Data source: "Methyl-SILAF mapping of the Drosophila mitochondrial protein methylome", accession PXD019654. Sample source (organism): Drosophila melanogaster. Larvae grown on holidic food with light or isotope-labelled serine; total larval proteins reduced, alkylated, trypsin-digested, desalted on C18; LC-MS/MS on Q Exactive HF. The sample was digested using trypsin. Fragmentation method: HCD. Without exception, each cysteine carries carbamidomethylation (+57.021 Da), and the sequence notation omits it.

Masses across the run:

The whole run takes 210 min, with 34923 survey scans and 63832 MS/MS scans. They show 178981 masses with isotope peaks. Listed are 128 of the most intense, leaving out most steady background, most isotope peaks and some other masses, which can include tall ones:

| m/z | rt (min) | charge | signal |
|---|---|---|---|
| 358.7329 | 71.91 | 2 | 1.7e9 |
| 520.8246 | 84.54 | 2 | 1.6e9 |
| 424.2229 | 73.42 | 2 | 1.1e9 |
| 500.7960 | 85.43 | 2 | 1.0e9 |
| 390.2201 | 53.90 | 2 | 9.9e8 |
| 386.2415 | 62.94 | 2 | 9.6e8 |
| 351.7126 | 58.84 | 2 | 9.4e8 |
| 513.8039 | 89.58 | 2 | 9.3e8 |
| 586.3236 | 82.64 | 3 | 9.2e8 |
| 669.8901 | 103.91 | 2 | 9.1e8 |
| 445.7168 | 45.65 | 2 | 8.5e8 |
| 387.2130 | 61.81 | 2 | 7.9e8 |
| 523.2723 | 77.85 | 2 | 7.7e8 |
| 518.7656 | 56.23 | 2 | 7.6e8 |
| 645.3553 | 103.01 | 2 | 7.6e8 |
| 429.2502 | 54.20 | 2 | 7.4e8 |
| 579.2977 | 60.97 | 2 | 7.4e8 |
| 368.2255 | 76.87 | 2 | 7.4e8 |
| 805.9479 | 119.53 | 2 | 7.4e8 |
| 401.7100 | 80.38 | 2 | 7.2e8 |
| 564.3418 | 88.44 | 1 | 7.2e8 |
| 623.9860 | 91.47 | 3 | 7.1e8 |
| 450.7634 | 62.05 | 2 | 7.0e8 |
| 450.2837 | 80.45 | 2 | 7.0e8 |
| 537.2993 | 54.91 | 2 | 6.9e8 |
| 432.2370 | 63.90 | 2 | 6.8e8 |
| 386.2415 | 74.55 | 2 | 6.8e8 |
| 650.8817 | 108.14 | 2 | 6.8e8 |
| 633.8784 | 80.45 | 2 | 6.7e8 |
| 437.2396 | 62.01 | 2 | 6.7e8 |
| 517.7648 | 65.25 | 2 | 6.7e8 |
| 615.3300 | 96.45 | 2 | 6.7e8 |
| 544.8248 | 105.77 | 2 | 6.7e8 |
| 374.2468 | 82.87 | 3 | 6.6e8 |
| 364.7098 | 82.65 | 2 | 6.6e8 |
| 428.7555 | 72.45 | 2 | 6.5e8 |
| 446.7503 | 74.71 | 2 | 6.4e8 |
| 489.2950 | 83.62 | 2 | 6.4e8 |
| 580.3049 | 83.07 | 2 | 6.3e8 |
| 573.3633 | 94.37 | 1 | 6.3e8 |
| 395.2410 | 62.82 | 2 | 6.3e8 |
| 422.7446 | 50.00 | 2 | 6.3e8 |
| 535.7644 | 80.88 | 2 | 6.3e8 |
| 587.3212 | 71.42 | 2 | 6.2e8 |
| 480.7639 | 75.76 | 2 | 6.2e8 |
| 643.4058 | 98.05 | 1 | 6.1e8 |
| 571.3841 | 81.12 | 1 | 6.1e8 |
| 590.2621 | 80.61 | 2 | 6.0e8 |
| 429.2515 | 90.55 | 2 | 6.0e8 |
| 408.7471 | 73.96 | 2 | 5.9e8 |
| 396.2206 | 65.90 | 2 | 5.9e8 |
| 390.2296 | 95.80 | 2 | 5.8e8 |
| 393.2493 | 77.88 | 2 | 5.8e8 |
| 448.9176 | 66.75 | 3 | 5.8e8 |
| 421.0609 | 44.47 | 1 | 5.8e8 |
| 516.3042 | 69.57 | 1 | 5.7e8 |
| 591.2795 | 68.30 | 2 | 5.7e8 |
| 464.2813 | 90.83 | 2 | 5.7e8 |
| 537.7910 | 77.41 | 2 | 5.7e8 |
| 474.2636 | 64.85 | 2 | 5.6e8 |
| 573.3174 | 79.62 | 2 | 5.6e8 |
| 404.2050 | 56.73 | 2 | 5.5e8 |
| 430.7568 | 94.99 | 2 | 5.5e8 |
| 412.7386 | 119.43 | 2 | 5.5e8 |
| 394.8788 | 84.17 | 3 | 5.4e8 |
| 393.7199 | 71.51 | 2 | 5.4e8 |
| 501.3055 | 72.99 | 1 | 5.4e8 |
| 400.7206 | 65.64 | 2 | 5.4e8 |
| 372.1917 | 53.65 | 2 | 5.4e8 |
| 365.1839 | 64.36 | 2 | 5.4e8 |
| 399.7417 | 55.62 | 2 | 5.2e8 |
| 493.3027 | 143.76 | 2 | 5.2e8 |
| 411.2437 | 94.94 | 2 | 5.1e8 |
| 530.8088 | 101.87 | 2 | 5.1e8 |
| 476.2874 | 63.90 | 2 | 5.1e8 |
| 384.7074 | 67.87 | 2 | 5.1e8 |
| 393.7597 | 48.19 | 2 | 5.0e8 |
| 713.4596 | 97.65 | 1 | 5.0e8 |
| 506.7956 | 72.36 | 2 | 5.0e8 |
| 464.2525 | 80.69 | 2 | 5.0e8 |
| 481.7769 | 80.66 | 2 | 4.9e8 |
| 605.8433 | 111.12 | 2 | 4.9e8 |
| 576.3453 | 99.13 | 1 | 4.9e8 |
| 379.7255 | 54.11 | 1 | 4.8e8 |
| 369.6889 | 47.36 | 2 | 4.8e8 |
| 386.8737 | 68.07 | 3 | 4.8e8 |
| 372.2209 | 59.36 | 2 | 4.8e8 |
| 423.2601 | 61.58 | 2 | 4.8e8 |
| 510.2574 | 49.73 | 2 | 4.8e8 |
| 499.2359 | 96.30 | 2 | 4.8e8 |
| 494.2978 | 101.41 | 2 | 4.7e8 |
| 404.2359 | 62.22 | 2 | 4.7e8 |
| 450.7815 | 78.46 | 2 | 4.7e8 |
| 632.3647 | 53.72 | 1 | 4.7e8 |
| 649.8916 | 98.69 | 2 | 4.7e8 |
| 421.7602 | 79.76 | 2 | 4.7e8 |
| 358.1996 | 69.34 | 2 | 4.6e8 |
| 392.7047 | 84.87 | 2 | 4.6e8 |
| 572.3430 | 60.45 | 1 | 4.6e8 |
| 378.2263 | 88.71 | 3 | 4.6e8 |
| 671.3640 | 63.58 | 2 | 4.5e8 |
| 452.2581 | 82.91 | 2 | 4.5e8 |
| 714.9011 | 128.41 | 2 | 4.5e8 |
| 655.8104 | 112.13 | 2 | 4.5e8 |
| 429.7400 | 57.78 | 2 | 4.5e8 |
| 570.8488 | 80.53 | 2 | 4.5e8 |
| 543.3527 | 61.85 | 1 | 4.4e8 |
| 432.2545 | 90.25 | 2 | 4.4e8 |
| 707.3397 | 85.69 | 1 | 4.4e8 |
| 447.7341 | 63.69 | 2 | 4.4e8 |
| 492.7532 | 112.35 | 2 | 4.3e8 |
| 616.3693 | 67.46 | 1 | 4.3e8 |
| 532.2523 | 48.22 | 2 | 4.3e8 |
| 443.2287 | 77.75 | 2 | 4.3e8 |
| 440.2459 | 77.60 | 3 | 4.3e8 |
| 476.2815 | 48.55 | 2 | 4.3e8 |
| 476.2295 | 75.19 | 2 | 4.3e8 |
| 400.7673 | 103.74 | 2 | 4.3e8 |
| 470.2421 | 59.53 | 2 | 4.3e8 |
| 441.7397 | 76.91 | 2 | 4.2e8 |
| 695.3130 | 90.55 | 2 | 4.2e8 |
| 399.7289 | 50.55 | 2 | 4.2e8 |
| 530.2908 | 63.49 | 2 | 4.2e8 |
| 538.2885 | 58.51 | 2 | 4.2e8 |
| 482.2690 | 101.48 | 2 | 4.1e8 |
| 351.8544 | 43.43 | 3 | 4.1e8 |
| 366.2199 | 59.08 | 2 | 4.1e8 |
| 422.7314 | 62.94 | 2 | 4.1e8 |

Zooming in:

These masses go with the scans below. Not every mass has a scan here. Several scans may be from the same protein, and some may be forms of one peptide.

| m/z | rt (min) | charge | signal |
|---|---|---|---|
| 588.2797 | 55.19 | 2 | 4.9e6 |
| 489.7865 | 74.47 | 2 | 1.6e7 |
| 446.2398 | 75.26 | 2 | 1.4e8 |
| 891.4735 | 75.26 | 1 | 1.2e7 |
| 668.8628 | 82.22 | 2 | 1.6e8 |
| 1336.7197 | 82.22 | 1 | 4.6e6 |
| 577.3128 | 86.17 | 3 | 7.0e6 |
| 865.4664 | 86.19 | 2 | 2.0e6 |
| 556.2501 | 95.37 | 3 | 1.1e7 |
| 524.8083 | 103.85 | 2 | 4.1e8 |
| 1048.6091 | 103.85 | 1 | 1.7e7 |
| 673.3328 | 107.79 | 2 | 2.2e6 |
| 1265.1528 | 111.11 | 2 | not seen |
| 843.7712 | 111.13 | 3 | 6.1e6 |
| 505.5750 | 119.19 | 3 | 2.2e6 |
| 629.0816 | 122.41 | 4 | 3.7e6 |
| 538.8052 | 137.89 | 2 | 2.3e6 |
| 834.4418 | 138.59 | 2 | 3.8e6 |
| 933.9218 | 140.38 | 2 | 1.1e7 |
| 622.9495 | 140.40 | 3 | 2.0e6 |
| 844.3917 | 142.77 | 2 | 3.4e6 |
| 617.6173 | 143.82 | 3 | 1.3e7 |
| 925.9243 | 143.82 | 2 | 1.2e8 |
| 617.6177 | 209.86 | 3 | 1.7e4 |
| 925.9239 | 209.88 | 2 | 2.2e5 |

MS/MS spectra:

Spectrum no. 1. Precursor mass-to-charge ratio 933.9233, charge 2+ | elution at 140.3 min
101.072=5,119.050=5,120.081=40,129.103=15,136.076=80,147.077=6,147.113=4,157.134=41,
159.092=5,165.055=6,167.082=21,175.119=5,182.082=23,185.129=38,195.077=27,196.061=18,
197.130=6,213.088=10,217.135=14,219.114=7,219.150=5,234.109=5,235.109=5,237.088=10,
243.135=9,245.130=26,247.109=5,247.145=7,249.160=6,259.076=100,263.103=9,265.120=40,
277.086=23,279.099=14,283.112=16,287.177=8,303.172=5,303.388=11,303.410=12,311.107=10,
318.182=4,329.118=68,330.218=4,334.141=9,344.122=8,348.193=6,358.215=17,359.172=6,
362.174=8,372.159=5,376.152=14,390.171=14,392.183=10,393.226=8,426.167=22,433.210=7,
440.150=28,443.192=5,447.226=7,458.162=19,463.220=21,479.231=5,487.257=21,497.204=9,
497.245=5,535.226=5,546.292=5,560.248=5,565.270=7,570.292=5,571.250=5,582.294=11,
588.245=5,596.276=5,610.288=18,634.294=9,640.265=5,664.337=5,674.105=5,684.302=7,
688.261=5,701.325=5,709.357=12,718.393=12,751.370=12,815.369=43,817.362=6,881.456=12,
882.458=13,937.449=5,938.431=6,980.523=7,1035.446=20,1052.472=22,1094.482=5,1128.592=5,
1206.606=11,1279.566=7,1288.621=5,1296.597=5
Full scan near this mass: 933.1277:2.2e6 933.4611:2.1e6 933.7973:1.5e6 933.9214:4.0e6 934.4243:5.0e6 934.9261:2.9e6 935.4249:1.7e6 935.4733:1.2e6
Matched peaks: 182.082 [y1] | 329.118 [y2] | 458.162 [y3] | 571.250 [y4] | 815.369 [y6] | 185.129 [b2] | 348.193 [b3] | 463.220 [b4] | 610.288 [b5] | 709.357 [b6] | 938.431 [b8] | 1052.472 [b9] | 1296.597 [b11] | 265.120 [y2-CH4SO] | 311.107 [y2-H2O] | 440.150 [y3-H2O] | 751.370 [y6-CH4SO] | 1094.482 [y9-CH4SO] | 1035.446 [b9-NH3] | 1279.566 [b11-NH3] | 157.134 [a2] | 582.294 [a5] | 344.122 [internal DNN] | 358.215 [internal PFI] | 359.172 [internal NPF] | 362.174 [internal DFV] | 372.159 [internal IEM[+15.9949]-H2O] | 390.171 [internal IEM[+15.9949]] | 392.183 [internal LYD] | 426.167 [internal YDF] | 443.192 [internal VDNN] | 487.257 [internal PFIE] | 634.294 [internal PFIEM[+15.9949]] | 120.081 [immonium F] | 136.076 [immonium Y]
Top candidate: ALYDFVDNNPFIEM[+15.9949]Y, confident, 99%

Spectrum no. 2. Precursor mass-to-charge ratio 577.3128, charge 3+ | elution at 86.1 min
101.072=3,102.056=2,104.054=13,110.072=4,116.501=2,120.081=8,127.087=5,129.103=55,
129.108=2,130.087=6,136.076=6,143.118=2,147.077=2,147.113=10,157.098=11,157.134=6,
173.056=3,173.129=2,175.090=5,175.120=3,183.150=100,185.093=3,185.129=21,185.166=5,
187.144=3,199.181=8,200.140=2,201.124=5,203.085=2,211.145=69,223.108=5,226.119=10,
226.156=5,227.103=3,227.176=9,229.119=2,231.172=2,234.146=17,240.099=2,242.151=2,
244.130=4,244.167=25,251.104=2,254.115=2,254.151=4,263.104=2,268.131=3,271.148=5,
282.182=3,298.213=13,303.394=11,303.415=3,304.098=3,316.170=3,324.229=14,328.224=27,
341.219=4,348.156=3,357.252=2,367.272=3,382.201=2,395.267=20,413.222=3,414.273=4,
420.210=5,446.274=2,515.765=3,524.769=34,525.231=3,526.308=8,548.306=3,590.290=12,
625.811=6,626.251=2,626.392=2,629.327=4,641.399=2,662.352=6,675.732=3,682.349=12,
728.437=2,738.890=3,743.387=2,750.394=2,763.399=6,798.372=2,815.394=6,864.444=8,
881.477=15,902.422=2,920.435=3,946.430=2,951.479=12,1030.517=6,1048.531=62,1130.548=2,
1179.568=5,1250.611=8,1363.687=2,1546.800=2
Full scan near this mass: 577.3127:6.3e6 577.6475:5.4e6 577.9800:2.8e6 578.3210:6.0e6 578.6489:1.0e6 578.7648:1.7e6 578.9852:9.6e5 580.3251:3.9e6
Matched peaks: 147.113 [y1] | 234.146 [y2] | 420.210 [y4] | 548.306 [y5] | 662.352 [y6] | 763.399 [y7] | 382.201 [y7(2+)] | 864.444 [y8] | 951.479 [y9] | 1048.531 [y10] | 524.769 [y10(2+)] | 1179.568 [y11] | 590.290 [y11(2+)] | 1250.611 [y12] | 625.811 [y12(2+)] | 1363.687 [y13] | 682.349 [y13(2+)] | 738.890 [y14(2+)] | 157.098 [b2] | 254.151 [b3] | 130.087 [y1-NH3] | 1030.517 [y10-H2O] | 515.765 [y10-H2O(2+)] | 129.103 [a2] | 226.156 [a3] | 298.213 [internal IIA] | 316.170 [internal IAM] | 324.229 [internal PII] | 395.267 [internal PIIA] | 413.222 [internal IAMP] | 526.308 [internal PIIAM] | 629.327 [internal PSTTNK] | 102.056 [immonium E] | 104.054 [immonium M]
Top candidate: GVPIIAMPSTTNKGESK, confident, 99%

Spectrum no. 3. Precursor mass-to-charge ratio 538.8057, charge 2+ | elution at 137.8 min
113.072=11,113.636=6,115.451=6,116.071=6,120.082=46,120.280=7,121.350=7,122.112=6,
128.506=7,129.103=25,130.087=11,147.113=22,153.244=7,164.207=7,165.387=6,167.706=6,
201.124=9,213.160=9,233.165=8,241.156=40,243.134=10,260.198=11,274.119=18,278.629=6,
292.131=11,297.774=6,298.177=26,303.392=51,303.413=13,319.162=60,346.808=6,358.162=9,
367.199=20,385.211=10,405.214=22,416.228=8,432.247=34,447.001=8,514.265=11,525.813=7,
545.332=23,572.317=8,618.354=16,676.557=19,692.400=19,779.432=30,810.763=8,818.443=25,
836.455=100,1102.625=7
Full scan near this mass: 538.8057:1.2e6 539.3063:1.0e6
Matched peaks: 147.113 [y1] | 319.162 [y3] | 432.247 [y4] | 545.332 [y5] | 692.400 [y6] | 779.432 [y7] | 836.455 [y8] | 241.156 [b2] | 298.177 [b3] | 385.211 [b4] | 129.103 [y1-H2O] | 130.087 [y1-NH3] | 818.443 [y8-H2O] | 367.199 [b4-H2O] | 514.265 [b5-H2O] | 213.160 [a2] | 274.119 [internal GSF-H2O] | 292.131 [internal GSF] | 405.214 [internal GSFL] | 120.082 [immonium F]
Top candidate: [+27.9949]-IVGSFLIGDK, probable, 85%; alternatively something unlisted, unlikely, 15%

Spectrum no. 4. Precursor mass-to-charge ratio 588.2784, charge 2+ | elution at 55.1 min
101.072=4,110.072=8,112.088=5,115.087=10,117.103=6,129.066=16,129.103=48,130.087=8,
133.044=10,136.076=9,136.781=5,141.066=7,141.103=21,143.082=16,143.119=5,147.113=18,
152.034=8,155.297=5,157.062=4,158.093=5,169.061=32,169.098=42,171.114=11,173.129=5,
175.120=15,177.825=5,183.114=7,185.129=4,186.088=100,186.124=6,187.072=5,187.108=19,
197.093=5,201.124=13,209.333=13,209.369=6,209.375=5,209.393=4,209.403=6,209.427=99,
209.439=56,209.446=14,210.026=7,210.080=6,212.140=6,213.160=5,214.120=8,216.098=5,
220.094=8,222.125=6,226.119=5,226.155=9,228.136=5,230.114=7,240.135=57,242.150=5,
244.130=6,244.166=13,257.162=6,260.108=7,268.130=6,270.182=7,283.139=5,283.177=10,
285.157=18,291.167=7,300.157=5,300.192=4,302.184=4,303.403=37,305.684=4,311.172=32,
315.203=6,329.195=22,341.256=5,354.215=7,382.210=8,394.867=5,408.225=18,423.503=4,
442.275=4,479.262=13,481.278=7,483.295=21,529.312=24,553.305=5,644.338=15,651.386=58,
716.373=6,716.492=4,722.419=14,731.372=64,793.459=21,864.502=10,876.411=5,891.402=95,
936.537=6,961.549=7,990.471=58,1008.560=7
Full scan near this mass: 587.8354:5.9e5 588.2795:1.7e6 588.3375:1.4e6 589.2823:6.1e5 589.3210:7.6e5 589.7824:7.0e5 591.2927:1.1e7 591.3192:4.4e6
Matched peaks: 175.120 [y1] | 329.195 [y3] | 442.275 [y4] | 529.312 [y5] | 644.338 [y6] | 731.372 [y7] | 891.402 [y8] | 990.471 [y9] | 186.088 [b2] | 285.157 [b3] | 169.061 [b2-NH3] | 268.130 [b3-NH3] | 158.093 [a2] | 257.162 [a3] | 101.072 [immonium Q] | 112.088 [immonium R-NH3] | 133.044 [immonium C(cam)]
Top candidate: GQVCSDSIGPR, confident, 99%

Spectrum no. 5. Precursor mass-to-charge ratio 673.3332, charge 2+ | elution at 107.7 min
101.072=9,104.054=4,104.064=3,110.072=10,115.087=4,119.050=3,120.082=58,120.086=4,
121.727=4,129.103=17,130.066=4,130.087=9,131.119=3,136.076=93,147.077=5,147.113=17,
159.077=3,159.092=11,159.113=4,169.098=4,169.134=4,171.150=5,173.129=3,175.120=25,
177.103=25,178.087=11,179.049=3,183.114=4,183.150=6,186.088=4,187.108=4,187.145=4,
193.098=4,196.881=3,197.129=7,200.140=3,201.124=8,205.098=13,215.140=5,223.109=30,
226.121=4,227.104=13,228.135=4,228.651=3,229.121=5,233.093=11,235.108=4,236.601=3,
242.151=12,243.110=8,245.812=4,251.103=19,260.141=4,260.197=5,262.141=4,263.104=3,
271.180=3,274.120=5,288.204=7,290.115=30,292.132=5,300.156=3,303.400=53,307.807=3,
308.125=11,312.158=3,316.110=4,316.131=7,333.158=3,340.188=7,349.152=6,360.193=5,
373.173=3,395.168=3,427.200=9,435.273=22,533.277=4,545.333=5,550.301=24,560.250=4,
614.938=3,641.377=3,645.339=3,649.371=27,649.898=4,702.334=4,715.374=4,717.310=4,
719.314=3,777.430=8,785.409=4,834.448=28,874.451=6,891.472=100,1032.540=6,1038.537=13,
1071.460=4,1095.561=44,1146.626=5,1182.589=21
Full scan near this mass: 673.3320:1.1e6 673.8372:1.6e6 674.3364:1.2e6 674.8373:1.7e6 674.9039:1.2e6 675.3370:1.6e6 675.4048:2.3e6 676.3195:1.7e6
Matched peaks: 175.120 [y1] | 288.204 [y2] | 435.273 [y3] | 550.301 [y4] | 649.371 [y5] | 777.430 [y6] | 834.448 [y7] | 891.472 [y8] | 1038.537 [y9] | 1095.561 [y10] | 1182.589 [y11] | 251.103 [b2] | 308.125 [b3] | 271.180 [y2-NH3] | 533.277 [y4-NH3] | 874.451 [y8-NH3] | 233.093 [b2-H2O] | 290.115 [b3-H2O] | 223.109 [a2] | 177.103 [internal GF-CO] | 186.088 [internal GQ] | 200.140 [internal QV-CO] | 205.098 [internal GF] | 228.135 [internal QV] | 235.108 [internal DF-CO] | 243.110 [internal GGQ] | 263.104 [internal DF] | 274.120 [internal SGF-H2O] | 292.132 [internal SGF] | 349.152 [internal SGFG] | 101.072 [immonium Q] | 120.082 [immonium F] | 136.076 [immonium Y]
Top candidate: YSGFGGQVDFIR, confident, 99%

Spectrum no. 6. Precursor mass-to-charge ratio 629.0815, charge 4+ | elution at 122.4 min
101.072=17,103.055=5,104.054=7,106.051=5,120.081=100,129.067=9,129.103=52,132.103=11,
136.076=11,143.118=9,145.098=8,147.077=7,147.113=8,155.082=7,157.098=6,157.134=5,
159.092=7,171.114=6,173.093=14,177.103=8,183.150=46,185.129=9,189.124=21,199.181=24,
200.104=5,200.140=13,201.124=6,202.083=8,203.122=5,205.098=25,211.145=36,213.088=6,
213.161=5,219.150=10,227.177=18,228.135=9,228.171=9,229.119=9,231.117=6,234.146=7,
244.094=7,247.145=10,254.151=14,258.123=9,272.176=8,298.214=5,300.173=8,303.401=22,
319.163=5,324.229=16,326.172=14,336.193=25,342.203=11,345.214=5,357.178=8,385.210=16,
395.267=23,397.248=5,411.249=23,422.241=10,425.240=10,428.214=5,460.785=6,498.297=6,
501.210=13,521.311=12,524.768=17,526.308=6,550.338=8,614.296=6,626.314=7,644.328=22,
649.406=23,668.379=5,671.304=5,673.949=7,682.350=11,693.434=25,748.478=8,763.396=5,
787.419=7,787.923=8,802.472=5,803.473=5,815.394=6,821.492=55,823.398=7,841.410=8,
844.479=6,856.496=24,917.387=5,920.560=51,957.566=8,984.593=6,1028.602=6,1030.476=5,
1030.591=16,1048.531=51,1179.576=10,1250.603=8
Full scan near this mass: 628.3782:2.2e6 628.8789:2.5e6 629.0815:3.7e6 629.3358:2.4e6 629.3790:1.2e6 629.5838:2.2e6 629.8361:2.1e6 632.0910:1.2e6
Relative to scan 2, the neutral mass is about 783.38 Da heavier. Shared peaks include scan 2's y1, y2, y7, y10, y10(2+), y11, y12 and y13(2+).
Matched peaks: 147.113 [y1] | 234.146 [y2] | 763.396 [y7] | 1048.531 [y10] | 524.768 [y10(2+)] | 1179.576 [y11] | 1250.603 [y12] | 682.350 [y13(2+)] | 787.419 [y15(2+)] | 129.067 [b2] | 200.104 [b3] | 671.304 [b8] | 841.410 [b10] | 129.103 [y1-H2O] | 173.093 [y3-H2O(2+)] | 823.398 [b10-H2O] | 101.072 [a2] | 104.054 [immonium M] | 787.923 [y15(2+)+i]
Top candidate: GAAEGLDGLGVPIIAMPSTTNKGESK, probable, 90%

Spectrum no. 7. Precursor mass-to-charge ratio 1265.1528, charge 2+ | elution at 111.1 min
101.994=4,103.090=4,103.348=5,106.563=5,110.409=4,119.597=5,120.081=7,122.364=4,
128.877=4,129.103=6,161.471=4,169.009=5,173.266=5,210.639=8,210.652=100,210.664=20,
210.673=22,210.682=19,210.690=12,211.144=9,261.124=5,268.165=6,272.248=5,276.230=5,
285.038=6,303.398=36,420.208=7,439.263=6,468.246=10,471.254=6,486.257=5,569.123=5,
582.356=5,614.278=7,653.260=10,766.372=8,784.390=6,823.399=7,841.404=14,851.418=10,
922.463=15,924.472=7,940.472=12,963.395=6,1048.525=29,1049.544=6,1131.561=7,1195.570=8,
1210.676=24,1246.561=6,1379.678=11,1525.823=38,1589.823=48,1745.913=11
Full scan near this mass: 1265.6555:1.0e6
Relative to scan 6, the neutral mass is about 15.99 Da heavier. The peaks in common include scan 6's b10 and y10. Moved by the same mass: that scan's y11 to 1195.570.
Matched peaks: 420.208 [y4] | 1048.525 [y10] | 1195.570 [y11] | 1379.678 [y13] | 1589.823 [y15] | 1745.913 [y17] | 614.278 [b7] | 784.390 [b9] | 841.404 [b10] | 940.472 [b11] | 129.103 [y1-H2O] | 1131.561 [y11-CH4SO] | 1525.823 [y15-CH4SO] | 766.372 [b9-H2O] | 823.399 [b10-H2O] | 922.463 [b11-H2O]
Top candidate: GAAEGLDGLGVPIIAM[+15.9949]PSTTNKGESK, probable, 90%

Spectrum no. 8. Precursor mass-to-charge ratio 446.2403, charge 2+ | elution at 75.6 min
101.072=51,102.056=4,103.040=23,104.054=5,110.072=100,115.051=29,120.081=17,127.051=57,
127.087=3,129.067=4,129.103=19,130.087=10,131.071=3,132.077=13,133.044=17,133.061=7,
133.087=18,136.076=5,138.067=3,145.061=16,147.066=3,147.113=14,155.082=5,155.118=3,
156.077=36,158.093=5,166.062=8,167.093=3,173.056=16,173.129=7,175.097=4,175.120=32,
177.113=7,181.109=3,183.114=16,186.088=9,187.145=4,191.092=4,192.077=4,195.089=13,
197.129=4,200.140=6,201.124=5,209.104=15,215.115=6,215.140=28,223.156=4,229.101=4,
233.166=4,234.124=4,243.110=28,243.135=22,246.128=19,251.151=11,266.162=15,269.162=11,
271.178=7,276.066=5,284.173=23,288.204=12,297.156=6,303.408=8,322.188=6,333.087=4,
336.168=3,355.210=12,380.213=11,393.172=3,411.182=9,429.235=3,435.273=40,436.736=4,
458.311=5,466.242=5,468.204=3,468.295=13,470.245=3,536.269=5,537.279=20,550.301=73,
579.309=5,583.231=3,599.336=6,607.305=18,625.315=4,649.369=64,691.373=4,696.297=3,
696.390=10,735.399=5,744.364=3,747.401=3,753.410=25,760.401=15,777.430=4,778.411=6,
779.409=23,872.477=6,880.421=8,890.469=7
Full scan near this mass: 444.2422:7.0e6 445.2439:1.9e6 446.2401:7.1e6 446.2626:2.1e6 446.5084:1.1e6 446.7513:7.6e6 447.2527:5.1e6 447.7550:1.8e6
Compared with scan 5, this peptide measures about 454.19 Da lighter. Shared peaks include scan 5's y1, y2, y3, y4, y5 and y6.
Matched peaks: 175.120 [y1] | 288.204 [y2] | 435.273 [y3] | 550.301 [y4] | 649.369 [y5] | 777.430 [y6] | 115.051 [b2] | 243.110 [b3] | 158.093 [y1-NH3] | 271.178 [y2-NH3] | 760.401 [y6-NH3] | 380.213 [y6-H2O(2+)] | 215.115 [a3] | 101.072 [immonium Q] | 120.081 [immonium F]
Top candidate: GGQVDFIR, confident, 99%

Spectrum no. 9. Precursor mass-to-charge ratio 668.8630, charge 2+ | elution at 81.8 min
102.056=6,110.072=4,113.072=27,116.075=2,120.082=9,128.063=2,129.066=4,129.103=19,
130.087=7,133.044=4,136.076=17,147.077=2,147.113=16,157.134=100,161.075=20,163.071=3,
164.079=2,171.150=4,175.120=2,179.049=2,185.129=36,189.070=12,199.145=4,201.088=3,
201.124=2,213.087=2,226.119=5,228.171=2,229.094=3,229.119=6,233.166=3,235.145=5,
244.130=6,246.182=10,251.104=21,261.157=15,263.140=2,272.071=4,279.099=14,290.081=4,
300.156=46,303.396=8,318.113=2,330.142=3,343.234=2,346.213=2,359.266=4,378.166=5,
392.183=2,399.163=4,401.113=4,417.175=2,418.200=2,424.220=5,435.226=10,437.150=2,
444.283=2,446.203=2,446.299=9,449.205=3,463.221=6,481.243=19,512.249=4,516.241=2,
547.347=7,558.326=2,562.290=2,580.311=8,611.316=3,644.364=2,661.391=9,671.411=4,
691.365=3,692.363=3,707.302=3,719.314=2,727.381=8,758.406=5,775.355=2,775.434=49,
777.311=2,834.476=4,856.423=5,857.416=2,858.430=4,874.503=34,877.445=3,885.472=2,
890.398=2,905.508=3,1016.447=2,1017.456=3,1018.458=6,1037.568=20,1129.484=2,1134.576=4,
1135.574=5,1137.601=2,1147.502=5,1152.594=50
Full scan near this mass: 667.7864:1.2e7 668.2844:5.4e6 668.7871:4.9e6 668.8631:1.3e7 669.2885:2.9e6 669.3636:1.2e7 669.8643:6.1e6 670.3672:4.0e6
Matched peaks: 147.113 [y1] | 246.182 [y2] | 359.266 [y3] | 446.299 [y4] | 547.347 [y5] | 661.391 [y6] | 775.434 [y7] | 874.503 [y8] | 1037.568 [y9] | 1152.594 [y10] | 185.129 [b2] | 300.156 [b3] | 463.221 [b4] | 562.290 [b5] | 129.103 [y1-H2O] | 130.087 [y1-NH3] | 228.171 [y2-H2O] | 644.364 [y6-NH3] | 758.406 [y7-NH3] | 1134.576 [y10-H2O] | 1135.574 [y10-NH3] | 157.134 [a2] | 435.226 [a4] | 201.124 [internal SI] | 229.094 [internal NN] | 229.119 [internal ID] | 235.145 [internal YV-CO] | 251.104 [internal DY-CO] | 263.140 [internal YV] | 279.099 [internal DY] | 330.142 [internal NNT] | 378.166 [internal DYV] | 392.183 [internal IDY] | 417.175 [internal NNTS] | 136.076 [immonium Y]
Top candidate: AIDYVNNTSIVK, confident, 99%

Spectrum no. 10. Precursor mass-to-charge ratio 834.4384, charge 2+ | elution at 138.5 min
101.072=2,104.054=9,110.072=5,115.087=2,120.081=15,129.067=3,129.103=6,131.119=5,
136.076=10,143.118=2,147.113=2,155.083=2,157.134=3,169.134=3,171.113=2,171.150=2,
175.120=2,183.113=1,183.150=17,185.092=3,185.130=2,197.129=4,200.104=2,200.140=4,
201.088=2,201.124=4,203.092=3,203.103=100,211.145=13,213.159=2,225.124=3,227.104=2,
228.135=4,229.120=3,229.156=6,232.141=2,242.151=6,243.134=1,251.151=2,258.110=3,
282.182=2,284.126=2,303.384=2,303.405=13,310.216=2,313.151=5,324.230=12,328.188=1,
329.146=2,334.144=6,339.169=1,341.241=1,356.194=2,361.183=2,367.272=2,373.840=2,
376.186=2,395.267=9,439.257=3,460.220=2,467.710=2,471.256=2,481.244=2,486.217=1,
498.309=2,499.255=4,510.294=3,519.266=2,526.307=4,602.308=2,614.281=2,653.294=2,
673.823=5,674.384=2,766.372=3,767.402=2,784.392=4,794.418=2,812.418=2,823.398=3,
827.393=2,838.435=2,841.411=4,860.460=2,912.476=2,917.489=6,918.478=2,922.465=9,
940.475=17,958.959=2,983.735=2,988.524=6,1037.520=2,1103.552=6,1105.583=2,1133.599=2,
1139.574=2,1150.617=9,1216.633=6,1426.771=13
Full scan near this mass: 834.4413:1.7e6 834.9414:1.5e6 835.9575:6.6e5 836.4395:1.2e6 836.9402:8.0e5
Against scan 6, the neutral mass is about 845.43 Da lighter. Shared peaks include scan 6's b2, b3 and b10. Moved by the same mass: scan 6's y10 to 203.103 (y2 here), y11 to 334.144 (y3 here).
Matched peaks: 203.103 [y2] | 334.144 [y3] | 129.067 [b2] | 200.104 [b3] | 329.146 [b4] | 499.255 [b6] | 614.281 [b7] | 784.392 [b9] | 841.411 [b10] | 940.475 [b11] | 1037.520 [b12] | 1150.617 [b13] | 185.092 [y2-H2O] | 481.244 [b6-H2O] | 653.294 [b8-H2O] | 766.372 [b9-H2O] | 823.398 [b10-H2O] | 922.465 [b11-H2O] | 101.072 [a2] | 471.256 [a6] | 228.135 [internal GLG] | 258.110 [internal AEG] | 310.216 [internal VPI] | 324.230 [internal PII] | 395.267 [internal PIIA] | 526.307 [internal PIIAM] | 104.054 [immonium M]
Top candidate: GAAEGLDGLGVPIIAMPS, confident, 99%

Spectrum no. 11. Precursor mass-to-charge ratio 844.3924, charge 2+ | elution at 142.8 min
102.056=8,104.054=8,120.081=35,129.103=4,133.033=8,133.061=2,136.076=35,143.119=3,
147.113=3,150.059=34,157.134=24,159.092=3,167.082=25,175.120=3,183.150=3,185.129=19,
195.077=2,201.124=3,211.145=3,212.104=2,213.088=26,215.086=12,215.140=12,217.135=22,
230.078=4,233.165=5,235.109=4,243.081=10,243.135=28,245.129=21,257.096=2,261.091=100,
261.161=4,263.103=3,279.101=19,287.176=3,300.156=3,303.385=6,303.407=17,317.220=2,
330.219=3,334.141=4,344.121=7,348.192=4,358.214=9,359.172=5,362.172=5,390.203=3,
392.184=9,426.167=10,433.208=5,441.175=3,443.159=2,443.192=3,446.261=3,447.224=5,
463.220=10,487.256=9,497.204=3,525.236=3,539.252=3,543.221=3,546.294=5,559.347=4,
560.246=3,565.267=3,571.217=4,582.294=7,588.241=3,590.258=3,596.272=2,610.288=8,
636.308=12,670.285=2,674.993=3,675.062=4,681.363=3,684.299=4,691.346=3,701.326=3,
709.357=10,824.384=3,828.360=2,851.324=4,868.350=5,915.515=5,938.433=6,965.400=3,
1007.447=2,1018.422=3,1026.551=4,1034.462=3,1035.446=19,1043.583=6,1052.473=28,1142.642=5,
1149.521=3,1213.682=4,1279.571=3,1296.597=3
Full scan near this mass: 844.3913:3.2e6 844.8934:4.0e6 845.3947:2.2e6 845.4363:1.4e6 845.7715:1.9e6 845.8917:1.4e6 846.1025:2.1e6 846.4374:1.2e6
Compared with scan 1, the neutral mass is about 179.06 Da lighter. The peaks in common include that scan's b2, b3, b4, b5, b6, b8, b9 and b11. Moved by the same mass: that scan's y2 to 150.059 (y1 here), y3 to 279.101 (y2 here), y4 to 392.184 (y3 here), y6 to 636.308 (y5 here).
Matched peaks: 150.059 [y1] | 279.101 [y2] | 392.184 [y3] | 539.252 [y4] | 636.308 [y5] | 185.129 [b2] | 348.192 [b3] | 463.220 [b4] | 610.288 [b5] | 709.357 [b6] | 824.384 [b7] | 938.433 [b8] | 1052.473 [b9] | 1149.521 [b10] | 1296.597 [b11] | 261.091 [y2-H2O] | 691.346 [b6-H2O] | 1034.462 [b9-H2O] | 1035.446 [b9-NH3] | 1279.571 [b11-NH3] | 157.134 [a2] | 582.294 [a5] | 681.363 [a6] | 212.104 [internal NP] | 215.140 [internal IE-CO] | 217.135 [internal PF-CO] | 230.078 [internal DN] | 233.165 [internal FI-CO] | 235.109 [internal DF-CO] | 243.135 [internal IE] | 245.129 [internal PF] | 261.161 [internal FI] | 263.103 [internal DF] | 344.121 [internal DNN] | 358.214 [internal PFI] | 359.172 [internal NPF] | 362.172 [internal DFV] | 390.203 [internal FIE] | 426.167 [internal YDF] | 441.175 [internal DNNP] | 443.192 [internal VDNN] | 487.256 [internal PFIE] | 525.236 [internal YDFV] | 102.056 [immonium E] | 104.054 [immonium M] | 120.081 [immonium F] | 136.076 [immonium Y]
Top candidate: ALYDFVDNNPFIEM, confident, 99%

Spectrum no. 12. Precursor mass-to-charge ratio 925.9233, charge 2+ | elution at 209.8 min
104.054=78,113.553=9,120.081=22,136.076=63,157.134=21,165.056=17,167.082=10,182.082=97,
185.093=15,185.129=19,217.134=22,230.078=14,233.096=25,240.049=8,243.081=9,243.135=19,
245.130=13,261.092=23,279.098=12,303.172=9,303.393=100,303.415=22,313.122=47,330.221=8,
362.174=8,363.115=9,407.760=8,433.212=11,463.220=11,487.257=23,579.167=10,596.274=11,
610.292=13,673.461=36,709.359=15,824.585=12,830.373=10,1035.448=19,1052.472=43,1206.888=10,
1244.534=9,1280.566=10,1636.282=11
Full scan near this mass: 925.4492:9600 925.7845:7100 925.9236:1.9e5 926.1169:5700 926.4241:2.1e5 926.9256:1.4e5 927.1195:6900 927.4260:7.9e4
Against scan 1, the neutral mass is about 16.00 Da lighter. Shared peaks include scan 1's b2, b4, b5, b6, b9 and y1. Moved by the same mass: that scan's y2 to 313.122.
Matched peaks: 182.082 [y1] | 313.122 [y2] | 185.129 [b2] | 463.220 [b4] | 610.292 [b5] | 709.359 [b6] | 1052.472 [b9] | 1035.448 [b9-NH3] | 157.134 [a2] | 217.134 [internal PF-CO] | 230.078 [internal DN] | 233.096 [internal EM-CO] | 243.081 [internal EM-H2O] | 243.135 [internal IE] | 245.130 [internal PF] | 261.092 [internal EM] | 279.098 [internal YD] | 362.174 [internal DFV] | 487.257 [internal PFIE] | 104.054 [immonium M] | 120.081 [immonium F] | 136.076 [immonium Y]
Top candidate: ALYDFVDNNPFIEMY, confident, 99%

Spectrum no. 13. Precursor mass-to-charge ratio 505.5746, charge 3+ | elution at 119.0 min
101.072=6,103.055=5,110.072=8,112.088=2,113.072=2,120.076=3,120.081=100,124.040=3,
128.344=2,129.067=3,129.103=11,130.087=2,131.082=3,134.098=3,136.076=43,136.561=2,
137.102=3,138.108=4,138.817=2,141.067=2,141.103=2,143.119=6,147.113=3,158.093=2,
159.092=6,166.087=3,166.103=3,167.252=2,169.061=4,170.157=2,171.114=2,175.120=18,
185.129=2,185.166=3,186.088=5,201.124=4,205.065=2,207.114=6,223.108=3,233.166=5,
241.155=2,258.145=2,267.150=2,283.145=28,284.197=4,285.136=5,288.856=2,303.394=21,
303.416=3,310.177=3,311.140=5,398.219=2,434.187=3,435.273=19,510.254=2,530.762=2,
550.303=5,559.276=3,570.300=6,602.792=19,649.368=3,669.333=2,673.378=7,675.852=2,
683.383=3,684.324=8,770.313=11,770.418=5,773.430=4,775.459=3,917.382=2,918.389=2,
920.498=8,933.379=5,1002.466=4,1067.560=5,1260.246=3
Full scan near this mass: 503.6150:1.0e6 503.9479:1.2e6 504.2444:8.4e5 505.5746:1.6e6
Matched peaks: none made
Top candidate: unassigned

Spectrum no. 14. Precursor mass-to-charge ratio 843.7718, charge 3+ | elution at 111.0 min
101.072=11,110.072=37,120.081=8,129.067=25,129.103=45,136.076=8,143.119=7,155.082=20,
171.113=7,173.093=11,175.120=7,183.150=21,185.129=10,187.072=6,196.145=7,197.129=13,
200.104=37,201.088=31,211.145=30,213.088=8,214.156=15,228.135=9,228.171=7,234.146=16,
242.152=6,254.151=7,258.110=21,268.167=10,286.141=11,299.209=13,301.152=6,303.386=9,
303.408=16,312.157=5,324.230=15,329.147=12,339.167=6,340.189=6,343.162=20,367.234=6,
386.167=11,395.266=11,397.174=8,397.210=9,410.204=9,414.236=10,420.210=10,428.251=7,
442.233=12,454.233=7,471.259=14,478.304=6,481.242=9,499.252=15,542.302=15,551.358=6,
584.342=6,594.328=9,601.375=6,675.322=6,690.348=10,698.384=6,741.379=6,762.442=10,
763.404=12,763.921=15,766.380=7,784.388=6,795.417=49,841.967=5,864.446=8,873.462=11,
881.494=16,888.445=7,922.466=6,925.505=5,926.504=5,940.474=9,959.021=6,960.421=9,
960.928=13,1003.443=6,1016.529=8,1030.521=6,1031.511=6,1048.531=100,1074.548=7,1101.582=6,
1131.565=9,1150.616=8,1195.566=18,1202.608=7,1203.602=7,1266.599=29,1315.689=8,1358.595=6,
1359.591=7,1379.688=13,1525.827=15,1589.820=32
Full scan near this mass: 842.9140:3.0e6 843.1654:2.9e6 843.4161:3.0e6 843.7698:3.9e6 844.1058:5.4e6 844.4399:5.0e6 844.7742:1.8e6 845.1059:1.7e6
Same neutral mass as scan 7, in a different charge state and at about the same time. Recurring here: scan 7's b9, b11, y4, y10, y11, y13 and y15.
Matched peaks: 234.146 [y2] | 420.210 [y4] | 763.404 [y7] | 864.446 [y8] | 1048.531 [y10] | 1195.566 [y11] | 1266.599 [y12] | 1379.688 [y13] | 690.348 [y13(2+)] | 1589.820 [y15] | 795.417 [y15(2+)] | 873.462 [y17(2+)] | 129.067 [b2] | 200.104 [b3] | 329.147 [b4] | 386.167 [b5] | 499.252 [b6] | 784.388 [b9] | 940.474 [b11] | 1150.616 [b13] | 129.103 [y1-H2O] | 173.093 [y3-H2O(2+)] | 1030.521 [y10-H2O] | 1031.511 [y10-NH3] | 1131.565 [y11-CH4SO] | 1202.608 [y12-CH4SO] | 1315.689 [y13-CH4SO] | 1525.827 [y15-CH4SO] | 481.242 [b6-H2O] | 766.380 [b9-H2O] | 922.466 [b11-H2O] | 101.072 [a2] | 301.152 [a4] | 471.259 [a6] | 228.135 [internal GLG] | 254.151 [internal GVP] | 258.110 [internal AEG] | 286.141 [internal GLD] | 324.230 [internal PII] | 343.162 [internal GLDG] | 367.234 [internal LGVP] | 395.266 [internal PIIA] | 542.302 [internal PIIAM[+15.9949]] | 1203.602 [y12-CH4SO+i]
Top candidate: GAAEGLDGLGVPIIAM[+15.9949]PSTTNKGESK, confident, 99%

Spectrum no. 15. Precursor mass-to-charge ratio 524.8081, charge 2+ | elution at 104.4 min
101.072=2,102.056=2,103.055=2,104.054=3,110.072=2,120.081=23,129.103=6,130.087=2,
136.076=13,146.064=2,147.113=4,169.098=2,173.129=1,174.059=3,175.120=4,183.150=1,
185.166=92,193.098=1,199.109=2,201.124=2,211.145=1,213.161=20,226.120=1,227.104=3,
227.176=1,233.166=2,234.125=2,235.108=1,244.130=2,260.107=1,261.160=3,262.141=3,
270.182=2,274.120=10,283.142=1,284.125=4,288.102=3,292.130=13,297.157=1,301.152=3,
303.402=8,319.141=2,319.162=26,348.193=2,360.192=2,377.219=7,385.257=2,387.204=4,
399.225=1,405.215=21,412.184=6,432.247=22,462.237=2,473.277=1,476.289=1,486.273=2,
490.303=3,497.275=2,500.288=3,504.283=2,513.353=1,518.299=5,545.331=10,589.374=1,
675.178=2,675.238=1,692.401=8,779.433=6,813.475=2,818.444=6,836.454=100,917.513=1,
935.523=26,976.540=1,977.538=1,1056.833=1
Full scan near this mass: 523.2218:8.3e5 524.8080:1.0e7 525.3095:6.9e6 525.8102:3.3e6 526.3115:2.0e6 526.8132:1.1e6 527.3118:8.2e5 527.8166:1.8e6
Relative to scan 3, the neutral mass is about 28.00 Da lighter. Shared peaks include that scan's y1, y3, y4, y5, y6, y7 and y8. Moved by the same mass: that scan's b2 to 213.161, b3 to 270.182.
Matched peaks: 147.113 [y1] | 262.141 [y2] | 319.162 [y3] | 432.247 [y4] | 545.331 [y5] | 692.401 [y6] | 779.433 [y7] | 836.454 [y8] | 935.523 [y9] | 213.161 [b2] | 270.182 [b3] | 504.283 [b5] | 129.103 [y1-H2O] | 130.087 [y1-NH3] | 244.130 [y2-H2O] | 301.152 [y3-H2O] | 818.444 [y8-H2O] | 917.513 [y9-H2O] | 486.273 [b5-H2O] | 185.166 [a2] | 476.289 [a5] | 227.176 [internal LI] | 233.166 [internal FL-CO] | 235.108 [internal SF] | 261.160 [internal FL] | 274.120 [internal GSF-H2O] | 292.130 [internal GSF] | 348.193 [internal SFL] | 399.225 [internal LIGD] | 405.215 [internal GSFL] | 120.081 [immonium F]
Top candidate: IVGSFLIGDK, confident, 99%

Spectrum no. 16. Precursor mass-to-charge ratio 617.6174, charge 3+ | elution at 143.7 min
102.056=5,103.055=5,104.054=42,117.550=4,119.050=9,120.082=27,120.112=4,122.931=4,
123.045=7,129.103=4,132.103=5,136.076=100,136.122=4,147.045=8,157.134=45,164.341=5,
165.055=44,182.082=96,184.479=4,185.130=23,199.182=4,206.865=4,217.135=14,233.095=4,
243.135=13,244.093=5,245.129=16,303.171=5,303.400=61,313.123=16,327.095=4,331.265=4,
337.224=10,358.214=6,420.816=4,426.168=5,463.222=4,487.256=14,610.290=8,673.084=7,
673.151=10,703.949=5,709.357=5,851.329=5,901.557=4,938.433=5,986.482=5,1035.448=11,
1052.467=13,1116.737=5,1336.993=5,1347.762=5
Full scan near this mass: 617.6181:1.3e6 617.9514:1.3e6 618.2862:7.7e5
The same neutral mass as scan 12, in a different charge state, but 66 min earlier. The peaks in common include scan 12's b2, b4, b5, b6, b9, y1 and y2.
Matched peaks: 182.082 [y1] | 313.123 [y2] | 185.130 [b2] | 463.222 [b4] | 610.290 [b5] | 709.357 [b6] | 938.433 [b8] | 1052.467 [b9] | 1035.448 [b9-NH3] | 157.134 [a2] | 217.135 [internal PF-CO] | 243.135 [internal IE] | 245.129 [internal PF] | 358.214 [internal PFI] | 426.168 [internal YDF] | 487.256 [internal PFIE] | 102.056 [immonium E] | 104.054 [immonium M] | 120.082 [immonium F] | 136.076 [immonium Y]
Top candidate: ALYDFVDNNPFIEMY, confident, 99%

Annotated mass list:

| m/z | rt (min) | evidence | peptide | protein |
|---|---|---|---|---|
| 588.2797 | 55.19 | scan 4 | GQVCSDSIGPR | GM14349p (Q9VAC1) |
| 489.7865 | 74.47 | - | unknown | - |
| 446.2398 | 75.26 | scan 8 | GGQVDFIR | GM14349p (Q9VAC1) |
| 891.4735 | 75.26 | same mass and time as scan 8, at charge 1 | GGQVDFIR | GM14349p (Q9VAC1) |
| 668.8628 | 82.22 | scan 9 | AIDYVNNTSIVK | GM14349p (Q9VAC1) |
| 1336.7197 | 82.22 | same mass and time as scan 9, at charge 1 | AIDYVNNTSIVK | GM14349p (Q9VAC1) |
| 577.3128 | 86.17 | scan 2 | GVPIIAMPSTTNKGESK | GM14349p (Q9VAC1) |
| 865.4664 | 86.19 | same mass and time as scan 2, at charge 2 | GVPIIAMPSTTNKGESK | GM14349p (Q9VAC1) |
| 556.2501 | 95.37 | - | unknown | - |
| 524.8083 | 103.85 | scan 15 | IVGSFLIGDK | GM14349p (Q9VAC1) |
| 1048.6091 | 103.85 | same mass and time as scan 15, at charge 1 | IVGSFLIGDK | GM14349p (Q9VAC1) |
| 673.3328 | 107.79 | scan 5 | YSGFGGQVDFIR | GM14349p (Q9VAC1) |
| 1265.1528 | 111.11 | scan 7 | GAAEGLDGLGVPIIAM[+15.9949]PSTTNKGESK | GM14349p (Q9VAC1) |
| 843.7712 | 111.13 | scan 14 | GAAEGLDGLGVPIIAM[+15.9949]PSTTNKGESK | GM14349p (Q9VAC1) |
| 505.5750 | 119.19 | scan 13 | unknown | - |
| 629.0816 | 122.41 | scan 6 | GAAEGLDGLGVPIIAMPSTTNKGESK | GM14349p (Q9VAC1) |
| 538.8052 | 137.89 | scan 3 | [+27.9949]-IVGSFLIGDK | GM14349p (Q9VAC1) |
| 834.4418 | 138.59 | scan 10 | GAAEGLDGLGVPIIAMPS | GM14349p (Q9VAC1) |
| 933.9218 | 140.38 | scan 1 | ALYDFVDNNPFIEM[+15.9949]Y | GM14349p (Q9VAC1) |
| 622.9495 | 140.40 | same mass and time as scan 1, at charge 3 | ALYDFVDNNPFIEM[+15.9949]Y | GM14349p (Q9VAC1) |
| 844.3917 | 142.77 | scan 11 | ALYDFVDNNPFIEM | GM14349p (Q9VAC1) |
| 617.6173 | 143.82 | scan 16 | ALYDFVDNNPFIEMY | GM14349p (Q9VAC1) |
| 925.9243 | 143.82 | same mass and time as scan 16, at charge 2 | ALYDFVDNNPFIEMY | GM14349p (Q9VAC1) |
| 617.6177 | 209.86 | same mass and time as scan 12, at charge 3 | ALYDFVDNNPFIEMY | GM14349p (Q9VAC1) |
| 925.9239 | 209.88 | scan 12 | ALYDFVDNNPFIEMY | GM14349p (Q9VAC1) |

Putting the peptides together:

- Scans 1, 2, 3, 4, 5, 6, 7, 8, 9, 10, 11, 12, 14, 15 and 16: 10 peptides of GM14349p (anon-WO0153538.36, Q9VAC1). These scans cover residues 305-341, 359-369 and 371-408 of its 477 residues.